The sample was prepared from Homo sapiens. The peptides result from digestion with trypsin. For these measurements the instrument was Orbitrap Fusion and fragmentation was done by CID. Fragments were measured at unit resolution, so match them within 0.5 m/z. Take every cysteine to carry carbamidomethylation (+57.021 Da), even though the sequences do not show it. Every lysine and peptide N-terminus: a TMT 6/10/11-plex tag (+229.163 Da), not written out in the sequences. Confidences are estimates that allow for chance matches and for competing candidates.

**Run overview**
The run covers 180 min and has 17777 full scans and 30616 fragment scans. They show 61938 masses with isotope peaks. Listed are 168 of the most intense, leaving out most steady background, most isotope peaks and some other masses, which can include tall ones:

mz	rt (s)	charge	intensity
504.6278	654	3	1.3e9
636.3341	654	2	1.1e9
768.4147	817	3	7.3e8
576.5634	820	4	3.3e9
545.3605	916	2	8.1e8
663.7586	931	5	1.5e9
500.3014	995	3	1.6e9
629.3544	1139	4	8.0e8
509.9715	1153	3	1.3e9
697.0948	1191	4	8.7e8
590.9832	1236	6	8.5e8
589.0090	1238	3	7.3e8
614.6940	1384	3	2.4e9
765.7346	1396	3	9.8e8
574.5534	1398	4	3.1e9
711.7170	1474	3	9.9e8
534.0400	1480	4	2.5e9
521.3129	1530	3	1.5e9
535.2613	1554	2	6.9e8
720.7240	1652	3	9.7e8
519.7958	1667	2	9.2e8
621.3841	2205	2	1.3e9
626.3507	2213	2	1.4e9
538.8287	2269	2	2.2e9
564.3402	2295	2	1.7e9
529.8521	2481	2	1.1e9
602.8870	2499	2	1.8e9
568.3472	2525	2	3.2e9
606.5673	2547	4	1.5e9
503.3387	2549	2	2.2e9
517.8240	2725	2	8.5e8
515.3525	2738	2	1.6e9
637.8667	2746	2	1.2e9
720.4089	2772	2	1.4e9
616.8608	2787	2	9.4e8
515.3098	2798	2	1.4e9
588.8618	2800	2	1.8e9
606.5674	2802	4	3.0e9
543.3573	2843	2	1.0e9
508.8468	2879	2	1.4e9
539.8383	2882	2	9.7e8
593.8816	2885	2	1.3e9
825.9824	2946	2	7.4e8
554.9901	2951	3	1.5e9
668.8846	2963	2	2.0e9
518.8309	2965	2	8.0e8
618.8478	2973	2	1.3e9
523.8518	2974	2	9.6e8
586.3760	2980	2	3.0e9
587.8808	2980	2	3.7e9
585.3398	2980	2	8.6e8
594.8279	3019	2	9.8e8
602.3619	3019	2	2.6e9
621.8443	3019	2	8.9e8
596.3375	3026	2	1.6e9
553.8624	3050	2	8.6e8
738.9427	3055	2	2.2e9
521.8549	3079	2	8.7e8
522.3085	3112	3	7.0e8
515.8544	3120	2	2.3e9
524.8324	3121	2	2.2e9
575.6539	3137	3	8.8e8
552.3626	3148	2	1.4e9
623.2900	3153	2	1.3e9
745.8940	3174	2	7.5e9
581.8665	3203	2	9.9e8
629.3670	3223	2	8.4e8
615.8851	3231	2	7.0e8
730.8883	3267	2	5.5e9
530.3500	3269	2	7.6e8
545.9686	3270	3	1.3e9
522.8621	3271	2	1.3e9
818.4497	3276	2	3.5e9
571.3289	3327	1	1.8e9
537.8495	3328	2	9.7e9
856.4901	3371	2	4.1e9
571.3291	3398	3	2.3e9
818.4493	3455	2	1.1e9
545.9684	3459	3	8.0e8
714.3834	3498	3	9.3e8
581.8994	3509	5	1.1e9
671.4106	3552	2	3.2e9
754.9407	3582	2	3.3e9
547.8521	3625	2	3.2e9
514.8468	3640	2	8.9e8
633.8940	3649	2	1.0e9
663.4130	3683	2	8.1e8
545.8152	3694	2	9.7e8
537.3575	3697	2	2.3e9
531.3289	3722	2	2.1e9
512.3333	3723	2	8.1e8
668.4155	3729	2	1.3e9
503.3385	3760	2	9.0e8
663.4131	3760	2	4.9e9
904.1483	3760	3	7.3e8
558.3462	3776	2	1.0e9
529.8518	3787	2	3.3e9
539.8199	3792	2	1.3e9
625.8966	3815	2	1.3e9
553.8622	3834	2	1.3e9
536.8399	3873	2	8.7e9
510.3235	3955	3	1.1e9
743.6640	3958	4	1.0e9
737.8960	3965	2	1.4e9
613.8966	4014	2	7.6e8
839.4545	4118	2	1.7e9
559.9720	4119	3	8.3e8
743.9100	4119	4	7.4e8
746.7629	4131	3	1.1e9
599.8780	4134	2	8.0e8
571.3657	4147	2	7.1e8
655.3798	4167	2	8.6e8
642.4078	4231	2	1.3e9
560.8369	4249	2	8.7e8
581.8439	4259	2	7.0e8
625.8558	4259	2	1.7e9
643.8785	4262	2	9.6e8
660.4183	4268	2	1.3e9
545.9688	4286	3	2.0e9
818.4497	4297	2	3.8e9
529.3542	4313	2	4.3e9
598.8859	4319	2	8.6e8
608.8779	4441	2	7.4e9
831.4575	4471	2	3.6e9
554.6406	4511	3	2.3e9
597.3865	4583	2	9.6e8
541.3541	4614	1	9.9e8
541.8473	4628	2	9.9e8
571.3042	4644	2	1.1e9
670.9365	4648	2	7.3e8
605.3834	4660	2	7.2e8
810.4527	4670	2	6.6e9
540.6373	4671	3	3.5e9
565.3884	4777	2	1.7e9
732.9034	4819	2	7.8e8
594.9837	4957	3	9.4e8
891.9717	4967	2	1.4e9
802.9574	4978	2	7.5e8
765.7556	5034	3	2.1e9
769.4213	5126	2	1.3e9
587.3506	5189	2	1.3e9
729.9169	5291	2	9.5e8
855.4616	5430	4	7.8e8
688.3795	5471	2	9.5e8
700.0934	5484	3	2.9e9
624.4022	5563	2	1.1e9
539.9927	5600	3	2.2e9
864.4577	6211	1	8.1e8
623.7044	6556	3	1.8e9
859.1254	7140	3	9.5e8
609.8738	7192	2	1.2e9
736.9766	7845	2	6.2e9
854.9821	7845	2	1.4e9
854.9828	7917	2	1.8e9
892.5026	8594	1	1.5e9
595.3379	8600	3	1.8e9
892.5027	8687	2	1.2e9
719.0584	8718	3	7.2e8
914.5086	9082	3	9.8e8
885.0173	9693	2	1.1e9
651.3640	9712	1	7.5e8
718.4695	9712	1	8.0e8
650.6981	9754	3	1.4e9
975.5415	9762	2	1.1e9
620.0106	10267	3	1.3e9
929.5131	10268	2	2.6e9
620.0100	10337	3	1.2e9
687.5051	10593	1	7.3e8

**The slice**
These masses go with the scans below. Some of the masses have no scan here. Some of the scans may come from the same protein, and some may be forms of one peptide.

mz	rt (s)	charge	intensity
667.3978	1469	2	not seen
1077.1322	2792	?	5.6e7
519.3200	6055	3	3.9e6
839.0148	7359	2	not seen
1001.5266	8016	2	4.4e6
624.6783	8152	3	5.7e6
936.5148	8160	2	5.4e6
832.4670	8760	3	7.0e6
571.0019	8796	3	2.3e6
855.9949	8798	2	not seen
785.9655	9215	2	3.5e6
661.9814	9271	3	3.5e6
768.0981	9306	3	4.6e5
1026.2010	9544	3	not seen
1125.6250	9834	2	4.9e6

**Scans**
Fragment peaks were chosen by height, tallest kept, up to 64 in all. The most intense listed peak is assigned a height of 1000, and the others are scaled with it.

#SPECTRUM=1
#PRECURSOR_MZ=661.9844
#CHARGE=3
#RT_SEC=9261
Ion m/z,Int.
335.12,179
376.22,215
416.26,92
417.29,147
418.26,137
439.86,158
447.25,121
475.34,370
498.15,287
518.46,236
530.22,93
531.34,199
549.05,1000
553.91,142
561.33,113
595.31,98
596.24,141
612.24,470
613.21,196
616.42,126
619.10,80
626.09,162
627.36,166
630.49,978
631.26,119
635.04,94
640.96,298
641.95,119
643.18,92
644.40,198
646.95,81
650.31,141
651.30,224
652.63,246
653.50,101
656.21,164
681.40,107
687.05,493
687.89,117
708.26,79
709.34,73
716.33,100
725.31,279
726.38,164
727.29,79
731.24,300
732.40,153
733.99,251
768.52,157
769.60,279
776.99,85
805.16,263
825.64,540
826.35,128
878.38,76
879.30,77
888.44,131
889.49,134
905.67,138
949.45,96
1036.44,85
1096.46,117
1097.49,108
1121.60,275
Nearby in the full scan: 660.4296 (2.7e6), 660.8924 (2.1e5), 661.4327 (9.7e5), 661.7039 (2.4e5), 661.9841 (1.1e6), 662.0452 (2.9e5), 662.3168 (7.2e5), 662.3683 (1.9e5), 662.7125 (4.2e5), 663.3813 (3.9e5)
Likeliest peptide: GFPAEFAM[+15.9949]YLNYCR
Confidence: firm
Source protein: Casein kinase I isoform alpha (CSNK1A1, P48729) (or a close relative)
Fragment matches:
b8 2+ 549.05
b9 2+ 630.49
b12 2+ 825.64
b10 2+ 687.05
y4 612.24
b7 2+ 475.34
b5 731.24
y3 498.15
y5 725.31
y7 2+ 518.46
b3 531.34
y4 13C 613.21
y2 335.12
y9 2+ 627.36
y5 13C 726.38
precursor-H2O 3+ 656.21
b5 13C 732.40
y8 2+ 553.91
b13 2+ 905.67
y6 888.44
b8 1096.46
b7 949.45
b2-H2O 416.26
y5-NH3 708.26
b6 878.38

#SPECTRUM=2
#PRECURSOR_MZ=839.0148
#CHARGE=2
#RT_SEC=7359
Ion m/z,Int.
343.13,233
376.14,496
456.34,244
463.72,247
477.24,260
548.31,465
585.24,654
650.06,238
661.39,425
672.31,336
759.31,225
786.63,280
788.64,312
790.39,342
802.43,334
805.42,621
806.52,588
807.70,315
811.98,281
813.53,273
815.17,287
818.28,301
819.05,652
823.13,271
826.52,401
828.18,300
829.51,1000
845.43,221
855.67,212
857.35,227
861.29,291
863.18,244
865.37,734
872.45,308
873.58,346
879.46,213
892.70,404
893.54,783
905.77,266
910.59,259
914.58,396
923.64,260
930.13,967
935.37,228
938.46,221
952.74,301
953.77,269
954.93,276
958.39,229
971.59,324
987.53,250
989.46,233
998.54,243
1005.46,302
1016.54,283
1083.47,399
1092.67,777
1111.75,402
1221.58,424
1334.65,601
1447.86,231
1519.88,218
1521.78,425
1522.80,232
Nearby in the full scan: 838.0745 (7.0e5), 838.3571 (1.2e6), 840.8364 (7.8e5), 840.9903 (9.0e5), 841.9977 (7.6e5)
Likeliest peptide: LIESSLGSIATK
Confidence: firm
Source protein: Phosphatidylinositol 4-phosphate 3-kinase C2 domain-containing subunit alpha (PIK3C2A, O00443)
Fragment matches:
y9 1092.67
b3 585.24
y6 805.42
y11 1334.65
y1 376.14
y3 548.31
y4 661.39
y10 1221.58
b4 672.31
b6 872.45
y8 1005.46
b8 1016.54
y2 477.24
y8-H2O 987.53
b2 456.34
b8-H2O 998.54
b1 343.13
b5 759.31

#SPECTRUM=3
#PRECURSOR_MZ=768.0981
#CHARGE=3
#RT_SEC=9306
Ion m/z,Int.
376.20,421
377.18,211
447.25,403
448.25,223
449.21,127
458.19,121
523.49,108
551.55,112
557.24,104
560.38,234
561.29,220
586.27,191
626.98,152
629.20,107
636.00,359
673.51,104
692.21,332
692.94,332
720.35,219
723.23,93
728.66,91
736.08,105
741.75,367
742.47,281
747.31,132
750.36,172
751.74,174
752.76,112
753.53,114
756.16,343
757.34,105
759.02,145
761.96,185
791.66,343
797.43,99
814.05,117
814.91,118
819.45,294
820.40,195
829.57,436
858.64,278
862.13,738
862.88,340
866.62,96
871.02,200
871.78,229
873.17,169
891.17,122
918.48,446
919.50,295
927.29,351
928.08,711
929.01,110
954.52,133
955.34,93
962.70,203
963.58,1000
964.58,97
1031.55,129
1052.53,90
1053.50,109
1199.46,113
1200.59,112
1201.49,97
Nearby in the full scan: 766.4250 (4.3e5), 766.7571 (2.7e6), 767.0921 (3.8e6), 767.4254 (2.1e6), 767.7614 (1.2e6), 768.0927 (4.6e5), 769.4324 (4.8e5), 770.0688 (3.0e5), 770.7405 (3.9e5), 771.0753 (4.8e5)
Likeliest peptide: LQDYPSLSHLVVYVPSVR isolated at M+1
Confidence: good
Source protein: GPI inositol-deacylase (PGAP1, Q75T13)
Fragment matches:
y8 918.48
b11 2+ 741.75
b9 2+ 636.00
b12 2+ 791.66
b10 2+ 692.21
y8 13C 919.50
y7 819.45
y15 2+ 858.64
y6 720.35
y7 13C 820.40
b3 586.27
precursor-H2O 3+ 761.96
b13 2+ 873.17
b9-H2O 2+ 626.98
y9 1031.55
y4 458.19
y5 557.24
y13 2+ 728.66

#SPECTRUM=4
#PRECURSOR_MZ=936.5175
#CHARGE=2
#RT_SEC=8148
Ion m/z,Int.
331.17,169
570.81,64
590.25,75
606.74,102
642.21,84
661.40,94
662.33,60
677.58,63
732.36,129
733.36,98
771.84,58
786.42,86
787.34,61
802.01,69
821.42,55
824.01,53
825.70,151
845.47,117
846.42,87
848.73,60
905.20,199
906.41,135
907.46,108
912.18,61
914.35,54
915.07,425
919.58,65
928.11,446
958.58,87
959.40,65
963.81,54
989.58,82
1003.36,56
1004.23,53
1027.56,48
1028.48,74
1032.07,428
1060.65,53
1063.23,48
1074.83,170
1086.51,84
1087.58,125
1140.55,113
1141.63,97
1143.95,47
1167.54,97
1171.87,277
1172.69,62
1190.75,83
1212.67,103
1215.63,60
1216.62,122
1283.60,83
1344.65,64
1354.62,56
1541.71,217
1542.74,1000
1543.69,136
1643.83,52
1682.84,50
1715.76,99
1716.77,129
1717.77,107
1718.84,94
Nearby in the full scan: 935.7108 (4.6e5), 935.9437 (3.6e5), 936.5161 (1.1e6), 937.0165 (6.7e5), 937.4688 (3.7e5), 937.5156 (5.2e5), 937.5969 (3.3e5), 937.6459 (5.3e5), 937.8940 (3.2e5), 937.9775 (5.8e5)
Likeliest peptide: TPTQEQLLAAAMAAAR
Confidence: firm
Source protein: Adipocyte enhancer-binding protein 1 (AEBP1, Q8IUX7)
Fragment matches:
y15 1541.71
b1 331.17
y8 732.36
y9 845.47
b8 1140.55
b8 13C 1141.63
y7 661.40
y10 958.58
b5 786.42
y11 1086.51
y6 590.25
y10 13C 959.40
y12 1215.63
y15 2+ 771.84
b6 914.35
b7 1027.56

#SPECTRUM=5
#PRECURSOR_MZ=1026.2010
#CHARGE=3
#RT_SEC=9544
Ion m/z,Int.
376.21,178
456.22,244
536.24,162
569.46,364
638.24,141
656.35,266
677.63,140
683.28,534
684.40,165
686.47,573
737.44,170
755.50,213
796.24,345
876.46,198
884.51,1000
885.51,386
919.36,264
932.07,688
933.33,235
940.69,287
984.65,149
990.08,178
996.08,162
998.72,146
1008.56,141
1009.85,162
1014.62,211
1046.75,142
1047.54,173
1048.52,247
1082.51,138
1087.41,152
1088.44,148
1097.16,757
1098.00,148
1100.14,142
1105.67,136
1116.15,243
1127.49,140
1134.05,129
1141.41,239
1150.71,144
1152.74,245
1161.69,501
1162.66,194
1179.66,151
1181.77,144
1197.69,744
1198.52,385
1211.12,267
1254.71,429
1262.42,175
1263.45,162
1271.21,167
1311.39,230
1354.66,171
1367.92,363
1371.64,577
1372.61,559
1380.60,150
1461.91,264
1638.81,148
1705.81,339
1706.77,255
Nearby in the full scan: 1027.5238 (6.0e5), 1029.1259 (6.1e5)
Likeliest peptide: ILLSVEPTDQGCYPLNNHLFCK
Confidence: firm
Source protein: Filamin-binding LIM protein 1 (FBLIM1, Q8WUP2)
Fragment matches:
b6 884.51
y16 2+ 1097.16
b19 2+ or b9 1197.69
y9 1371.64
y9 2+ 686.47
y9 13C 1372.61
y3 683.28
y17 2+ 1161.69
y19 2+ 1254.71
b6 13C 885.51
b3 569.46
y21 2+ 1367.92
y4 796.24
b13 1705.81
y13 2+ 940.69
y18 2+ 1211.12
b4 656.35
b13 13C 1706.77
y15 2+ 1048.52
b2 456.22
b18 2+ 1141.41
y5 933.33
y20 2+ 1311.39
b5 755.50
y12 2+ 876.46
y1 376.21
y6 1047.54
y9-NH3 1354.66
b5-H2O 737.44
b20 2+ 1271.21
y3 13C 684.40
y2 536.24
b9-H2O 1179.66
b8 1082.51

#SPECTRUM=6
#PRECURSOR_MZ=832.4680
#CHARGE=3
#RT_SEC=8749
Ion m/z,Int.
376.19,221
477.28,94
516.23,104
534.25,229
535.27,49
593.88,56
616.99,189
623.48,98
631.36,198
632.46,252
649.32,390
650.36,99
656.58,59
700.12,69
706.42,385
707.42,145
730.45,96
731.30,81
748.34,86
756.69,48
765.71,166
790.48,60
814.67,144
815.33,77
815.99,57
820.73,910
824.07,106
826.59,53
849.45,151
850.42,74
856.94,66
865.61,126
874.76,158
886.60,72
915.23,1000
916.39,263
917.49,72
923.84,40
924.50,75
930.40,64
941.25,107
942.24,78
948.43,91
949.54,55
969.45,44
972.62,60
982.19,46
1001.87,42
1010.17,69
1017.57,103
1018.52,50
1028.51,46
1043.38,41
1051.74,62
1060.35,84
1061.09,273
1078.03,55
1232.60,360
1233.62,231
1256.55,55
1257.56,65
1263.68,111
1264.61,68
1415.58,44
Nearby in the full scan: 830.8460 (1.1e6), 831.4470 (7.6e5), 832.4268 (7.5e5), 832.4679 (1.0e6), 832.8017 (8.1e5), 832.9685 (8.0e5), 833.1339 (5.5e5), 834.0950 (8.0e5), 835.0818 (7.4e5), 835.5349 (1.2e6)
Likeliest peptide: ITYVPITGGTPSMVTVDGTK
Confidence: firm
Source protein: Tenascin (TNC, P24821)
Fragment matches:
b16-H2O 2+ 915.23
y4 649.32
b4 706.42
b10 1232.60
y10 2+ 632.46
b10 13C 1233.62
y3 534.25
y1 376.19
y4-H2O 631.36
b10 2+ 616.99
b15 2+ 874.76
y6 849.45
b4 13C 707.42
b15-H2O 2+ 865.61
y10 1263.68
b14 2+ 824.07
y3-H2O 516.23
b7 1017.57
y4 13C 650.36
y10-H2O 2+ 623.48
y5-H2O 730.45
y2 477.28
y7 948.43
y5 748.34
b19 2+ 1060.35
y6 13C 850.42
y16-H2O 2+ 886.60
b18 2+ 1010.17
y10 13C 1264.61
y7-H2O 930.40
y14 2+ 790.48
b17-H2O 2+ 972.62
y7 13C 949.54
b7 13C 1018.52
y3 13C 535.27

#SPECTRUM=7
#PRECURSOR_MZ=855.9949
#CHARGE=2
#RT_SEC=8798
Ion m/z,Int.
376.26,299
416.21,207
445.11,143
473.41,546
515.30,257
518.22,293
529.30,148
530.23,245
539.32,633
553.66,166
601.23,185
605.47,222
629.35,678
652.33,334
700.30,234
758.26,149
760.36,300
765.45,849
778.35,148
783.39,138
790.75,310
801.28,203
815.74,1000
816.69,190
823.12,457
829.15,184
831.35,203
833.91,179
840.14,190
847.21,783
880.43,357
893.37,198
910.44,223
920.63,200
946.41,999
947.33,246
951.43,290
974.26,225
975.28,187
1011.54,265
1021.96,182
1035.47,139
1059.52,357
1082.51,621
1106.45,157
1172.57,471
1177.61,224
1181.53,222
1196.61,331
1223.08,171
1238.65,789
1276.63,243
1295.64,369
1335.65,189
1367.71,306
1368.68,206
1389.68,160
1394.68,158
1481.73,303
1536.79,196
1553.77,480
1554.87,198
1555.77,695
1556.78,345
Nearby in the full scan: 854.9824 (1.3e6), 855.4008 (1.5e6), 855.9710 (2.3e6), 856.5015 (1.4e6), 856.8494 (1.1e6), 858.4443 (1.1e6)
Likeliest peptide: SVVNMADLIYK
Confidence: firm
Source protein: Disintegrin and metalloproteinase domain-containing protein 22 (ADAM22, Q9P0K1)
Fragment matches:
b7 946.41
y4 765.45
precursor-H2O 2+ 847.21
b4 629.35
y2 539.32
y7 1082.51
b9 1172.57
y9 1295.64
y5 880.43
b8 1059.52
y3 652.33
y8 1196.61
b5 760.36
y1 376.26
y6 951.43
b3 515.30
b7 13C 947.33
b2 416.21
b6 831.35
b10 1335.65
a4 601.23
y10 1394.68

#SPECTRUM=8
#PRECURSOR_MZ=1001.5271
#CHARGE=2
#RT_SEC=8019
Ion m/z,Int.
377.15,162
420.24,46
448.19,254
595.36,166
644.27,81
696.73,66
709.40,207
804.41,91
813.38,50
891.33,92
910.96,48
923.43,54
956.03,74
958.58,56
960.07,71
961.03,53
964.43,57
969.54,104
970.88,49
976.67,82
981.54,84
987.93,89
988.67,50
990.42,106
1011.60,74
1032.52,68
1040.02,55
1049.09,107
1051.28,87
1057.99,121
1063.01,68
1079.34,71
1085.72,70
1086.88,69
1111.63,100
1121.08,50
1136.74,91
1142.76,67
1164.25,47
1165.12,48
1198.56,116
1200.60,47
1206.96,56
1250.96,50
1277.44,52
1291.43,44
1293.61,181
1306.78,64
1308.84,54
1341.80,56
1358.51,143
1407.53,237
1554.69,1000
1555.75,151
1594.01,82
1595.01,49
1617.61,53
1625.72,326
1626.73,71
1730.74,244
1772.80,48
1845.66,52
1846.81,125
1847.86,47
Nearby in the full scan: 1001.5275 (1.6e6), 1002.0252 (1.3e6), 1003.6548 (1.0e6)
Likeliest peptide: FAPVCSICENPIIPR
Confidence: firm
Source protein: Filamin-binding LIM protein 1 (FBLIM1, Q8WUP2)
Fragment matches:
y13 1554.69
y14 1625.72
b2 448.19
b13 1730.74
b10 1407.53
y6 709.40
b9 1293.61
y5 595.36
b1 377.15
y13 13C 1555.75
y11 1358.51
y10 1198.56
y9 1111.63
b6 891.33
b5 804.41
y8-NH3 981.54
b4 644.27
y14 13C 1626.73
b12 1617.61
y14 2+ 813.38
a2 420.24

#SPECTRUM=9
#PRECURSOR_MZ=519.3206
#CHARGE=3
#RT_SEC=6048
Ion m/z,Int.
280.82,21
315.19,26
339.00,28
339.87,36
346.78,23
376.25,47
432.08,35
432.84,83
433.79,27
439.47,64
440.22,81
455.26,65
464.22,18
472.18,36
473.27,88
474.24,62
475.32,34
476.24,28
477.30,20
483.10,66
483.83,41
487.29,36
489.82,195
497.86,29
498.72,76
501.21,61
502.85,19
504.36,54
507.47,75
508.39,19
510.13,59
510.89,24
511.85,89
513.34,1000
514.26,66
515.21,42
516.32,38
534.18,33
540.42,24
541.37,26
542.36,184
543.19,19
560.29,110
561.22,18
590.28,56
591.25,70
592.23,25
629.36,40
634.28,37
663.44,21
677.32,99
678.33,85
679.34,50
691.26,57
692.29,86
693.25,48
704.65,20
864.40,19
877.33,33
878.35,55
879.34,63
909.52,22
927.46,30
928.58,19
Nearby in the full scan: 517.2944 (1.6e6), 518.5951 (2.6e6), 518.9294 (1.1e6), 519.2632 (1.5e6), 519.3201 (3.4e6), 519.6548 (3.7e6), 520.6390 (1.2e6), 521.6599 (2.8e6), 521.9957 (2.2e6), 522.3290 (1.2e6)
Likeliest peptide: IPDGVVSVSPK
Confidence: good
Source protein: Isoform 2 of Calsyntenin-1 (CLSTN1, O94985-2) (or a close relative)
Fragment matches:
precursor-H2O 3+ 513.34
b8-H2O 2+ 489.82
b9 2+ or y3-H2O 542.36
y3 560.29
y2 473.27
b2 440.22
y8 2+ 501.21
y1 376.25
a1 315.19
y3 13C 561.22

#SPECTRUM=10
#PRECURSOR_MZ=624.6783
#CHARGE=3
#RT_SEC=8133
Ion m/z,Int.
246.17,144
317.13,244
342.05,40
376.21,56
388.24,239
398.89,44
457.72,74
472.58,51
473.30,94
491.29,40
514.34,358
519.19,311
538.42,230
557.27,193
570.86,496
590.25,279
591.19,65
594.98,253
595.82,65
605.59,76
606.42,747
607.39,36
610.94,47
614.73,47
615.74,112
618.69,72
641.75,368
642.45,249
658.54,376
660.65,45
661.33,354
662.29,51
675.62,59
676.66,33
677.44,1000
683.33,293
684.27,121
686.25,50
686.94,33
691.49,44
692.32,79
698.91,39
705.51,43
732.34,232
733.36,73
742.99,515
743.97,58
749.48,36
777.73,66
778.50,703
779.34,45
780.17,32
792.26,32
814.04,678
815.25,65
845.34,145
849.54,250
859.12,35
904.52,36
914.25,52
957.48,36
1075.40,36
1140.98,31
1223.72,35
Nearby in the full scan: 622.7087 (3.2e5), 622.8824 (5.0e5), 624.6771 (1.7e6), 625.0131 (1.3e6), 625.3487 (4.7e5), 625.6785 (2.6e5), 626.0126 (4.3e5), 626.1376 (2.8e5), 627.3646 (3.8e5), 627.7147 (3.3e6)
Same neutral mass as scan 4, in a different charge state and at about the same time. Shared peaks include scan 4's y6, y7, y8 and y9.
Likeliest peptide: TPTQEQLLAAAMAAAR
Confidence: good
Source protein: Adipocyte enhancer-binding protein 1 (AEBP1, Q8IUX7)
Fragment matches:
b11 2+ 677.44
b9 2+ 606.42
b13 2+ 778.50
b14 2+ 814.04
b12 2+ 742.99
b8 2+ 570.86
b10 2+ 641.75
b7 2+ 514.34
y7 661.33
y5 519.19
y6 590.25
b15 2+ 849.54
y3 317.13
y4 388.24
y8 732.34
y9 845.34
y2 246.17
y8 13C 733.36
y6 13C 591.19
y7 13C 662.29

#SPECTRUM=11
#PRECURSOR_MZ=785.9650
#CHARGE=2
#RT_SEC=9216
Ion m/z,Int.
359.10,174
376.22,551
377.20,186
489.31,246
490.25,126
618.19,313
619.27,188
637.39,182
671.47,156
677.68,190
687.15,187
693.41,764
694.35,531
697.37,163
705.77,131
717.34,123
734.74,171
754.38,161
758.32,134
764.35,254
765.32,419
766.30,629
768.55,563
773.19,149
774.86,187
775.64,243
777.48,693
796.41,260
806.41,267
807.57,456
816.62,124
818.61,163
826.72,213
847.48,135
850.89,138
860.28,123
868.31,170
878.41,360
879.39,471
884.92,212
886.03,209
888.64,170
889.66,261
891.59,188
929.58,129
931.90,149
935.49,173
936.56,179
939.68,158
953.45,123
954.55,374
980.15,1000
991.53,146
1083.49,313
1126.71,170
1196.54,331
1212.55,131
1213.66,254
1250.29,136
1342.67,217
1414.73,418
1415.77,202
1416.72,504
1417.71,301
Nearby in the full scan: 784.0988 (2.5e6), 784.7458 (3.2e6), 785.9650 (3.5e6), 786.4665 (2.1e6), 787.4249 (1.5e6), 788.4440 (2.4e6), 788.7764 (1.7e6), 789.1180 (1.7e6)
Likeliest peptide: ESTAFLGFLK
Confidence: firm
Source protein: Autophagy-related protein 9A (ATG9A, Q7Z3C6)
Fragment matches:
y4 693.41
y1 376.22
b5 765.32
b6 878.41
b4 618.19
y5 806.41
y2 489.31
y1 13C 377.20
b1 359.10
b7 935.49
y9 1212.55
y6 953.45

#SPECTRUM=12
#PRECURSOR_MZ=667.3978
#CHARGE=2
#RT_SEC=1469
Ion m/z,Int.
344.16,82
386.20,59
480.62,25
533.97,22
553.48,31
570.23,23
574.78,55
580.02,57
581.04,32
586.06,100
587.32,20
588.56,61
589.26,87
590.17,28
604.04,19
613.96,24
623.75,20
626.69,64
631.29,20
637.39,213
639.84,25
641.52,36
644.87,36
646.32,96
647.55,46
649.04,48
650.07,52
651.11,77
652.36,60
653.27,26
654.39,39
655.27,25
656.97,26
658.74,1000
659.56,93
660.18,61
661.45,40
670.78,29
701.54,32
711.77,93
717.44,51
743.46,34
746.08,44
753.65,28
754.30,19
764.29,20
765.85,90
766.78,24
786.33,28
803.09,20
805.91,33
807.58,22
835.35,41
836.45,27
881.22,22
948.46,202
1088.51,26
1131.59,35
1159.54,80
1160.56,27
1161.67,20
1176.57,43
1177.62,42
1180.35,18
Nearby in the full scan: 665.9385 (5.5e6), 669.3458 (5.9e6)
Likeliest peptide: RLAVYQAGAR
Confidence: good
Source protein: Apolipoprotein E (APOE, P02649)
Fragment matches:
precursor-H2O 2+ 658.74
y9 948.46
b9 1159.54
b4-NH3 652.36
b1 386.20
y8 835.35
a4 641.52
b9 13C 1160.56
y8 13C 836.45
b4-NH3 13C 653.27
b8 1088.51
b3 570.23

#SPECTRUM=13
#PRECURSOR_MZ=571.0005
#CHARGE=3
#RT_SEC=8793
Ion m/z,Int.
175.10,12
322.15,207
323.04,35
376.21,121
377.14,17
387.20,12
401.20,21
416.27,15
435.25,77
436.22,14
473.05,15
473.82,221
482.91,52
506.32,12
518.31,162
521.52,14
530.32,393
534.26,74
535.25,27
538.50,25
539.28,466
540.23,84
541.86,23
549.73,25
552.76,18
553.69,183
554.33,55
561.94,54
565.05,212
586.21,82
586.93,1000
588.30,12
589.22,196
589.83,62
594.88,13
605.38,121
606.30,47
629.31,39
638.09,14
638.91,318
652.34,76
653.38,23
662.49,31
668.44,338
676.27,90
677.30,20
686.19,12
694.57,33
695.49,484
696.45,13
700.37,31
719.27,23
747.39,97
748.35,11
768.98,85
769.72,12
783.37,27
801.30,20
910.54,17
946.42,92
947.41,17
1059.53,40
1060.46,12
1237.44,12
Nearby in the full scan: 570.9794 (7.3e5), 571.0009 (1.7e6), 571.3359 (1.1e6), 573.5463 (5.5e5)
Same neutral mass as scan 7, at another charge and at about the same time. Shared peaks include that scan's b4, b7, b8, y1, y2 and y3.
Likeliest peptide: SVVNMADLIYK
Confidence: firm
Source protein: Disintegrin and metalloproteinase domain-containing protein 22 (ADAM22, Q9P0K1)
Fragment matches:
b9 2+ 586.93
y2 539.28
b8 2+ 530.32
b10 2+ 668.44
b7 2+ 473.82
precursor-H2O 3+ 565.05
y1 376.21
y4-H2O 747.39
b7 946.42
y2 13C 540.23
y3 652.34
y8-H2O 2+ 589.83
b8 1059.53
b4 629.31
y7 2+ 541.86
y3 13C 653.38
y1 13C 377.14
b7 13C 947.41
b8 13C 1060.46
y4-H2O 13C 748.35

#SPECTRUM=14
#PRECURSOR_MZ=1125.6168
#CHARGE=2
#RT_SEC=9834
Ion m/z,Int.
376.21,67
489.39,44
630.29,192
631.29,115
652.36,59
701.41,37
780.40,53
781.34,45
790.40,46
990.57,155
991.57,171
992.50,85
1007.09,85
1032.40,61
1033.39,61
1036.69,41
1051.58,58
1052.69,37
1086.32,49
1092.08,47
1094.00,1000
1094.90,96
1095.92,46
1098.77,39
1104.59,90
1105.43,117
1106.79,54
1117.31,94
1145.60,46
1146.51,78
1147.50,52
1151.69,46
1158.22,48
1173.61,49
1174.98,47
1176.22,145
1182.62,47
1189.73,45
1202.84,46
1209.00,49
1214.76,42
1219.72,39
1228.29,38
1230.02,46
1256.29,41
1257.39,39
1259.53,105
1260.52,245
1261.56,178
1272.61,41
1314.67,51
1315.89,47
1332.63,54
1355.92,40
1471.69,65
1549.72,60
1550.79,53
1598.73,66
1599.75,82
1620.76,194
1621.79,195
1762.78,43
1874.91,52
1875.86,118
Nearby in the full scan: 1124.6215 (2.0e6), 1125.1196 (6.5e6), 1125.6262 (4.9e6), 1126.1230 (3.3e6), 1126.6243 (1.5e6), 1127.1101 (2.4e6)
Likeliest peptide: ALTDAGCN[+0.9840]LNPLQYIK
Confidence: tentative
Runners-up: ALTDAGCNLN[+0.9840]PLQYIK (tentative); ALTDAGCNLNPLQ[+0.9840]YIK (speculative)
The site of the modification is ambiguous.
Source protein: Sec1 family domain-containing protein 1 (SCFD1, Q8WVM8)
Fragment matches, taking the likeliest candidate:
b10 1260.52
y12 13C 1621.79
y12 1620.76
b4 630.29
b10 13C 1261.56
y6 990.57
precursor-NH3 2+ 1117.31
y7 1104.59
b9 1146.51
y1 376.21
b13 1598.73
b8 1033.39
y11 1549.72
y3 652.36
y9 1332.63
y4 780.40
y11 13C 1550.79
b15 1874.91
b9 13C 1147.50
y9-H2O 1314.67
y2 489.39
b5 701.41

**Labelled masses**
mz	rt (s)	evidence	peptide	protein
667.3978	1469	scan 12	RLAVYQAGAR	APOE
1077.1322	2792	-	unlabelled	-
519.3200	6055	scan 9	IPDGVVSVSPK	CLSTN1 (or a close relative)
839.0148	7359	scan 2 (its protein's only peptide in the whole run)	LIESSLGSIATK	PIK3C2A (rests on one peptide)
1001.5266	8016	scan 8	FAPVCSICENPIIPR	FBLIM1
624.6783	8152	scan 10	TPTQEQLLAAAMAAAR	AEBP1
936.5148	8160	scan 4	TPTQEQLLAAAMAAAR	AEBP1
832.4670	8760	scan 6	ITYVPITGGTPSMVTVDGTK	TNC
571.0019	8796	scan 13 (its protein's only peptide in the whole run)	SVVNMADLIYK	ADAM22 (rests on one peptide)
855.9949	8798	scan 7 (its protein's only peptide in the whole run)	SVVNMADLIYK	ADAM22 (rests on one peptide)
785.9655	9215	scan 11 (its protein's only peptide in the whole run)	ESTAFLGFLK	ATG9A (rests on one peptide)
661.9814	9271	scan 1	GFPAEFAM[+15.9949]YLNYCR	CSNK1A1 (or a close relative)
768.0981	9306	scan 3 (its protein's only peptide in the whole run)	LQDYPSLSHLVVYVPSVR isolated at M+1	PGAP1 (rests on one peptide)
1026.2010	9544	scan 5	ILLSVEPTDQGCYPLNNHLFCK	FBLIM1
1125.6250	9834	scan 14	ALTDAGCN[+0.9840]LNPLQYIK (site uncertain)	SCFD1

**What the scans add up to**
- Scans 5 and 8: 2 peptides of Filamin-binding LIM protein 1 (FBLIM1, Q8WUP2). These scans cover residues 299-313 and 340-361 of its 373 residues.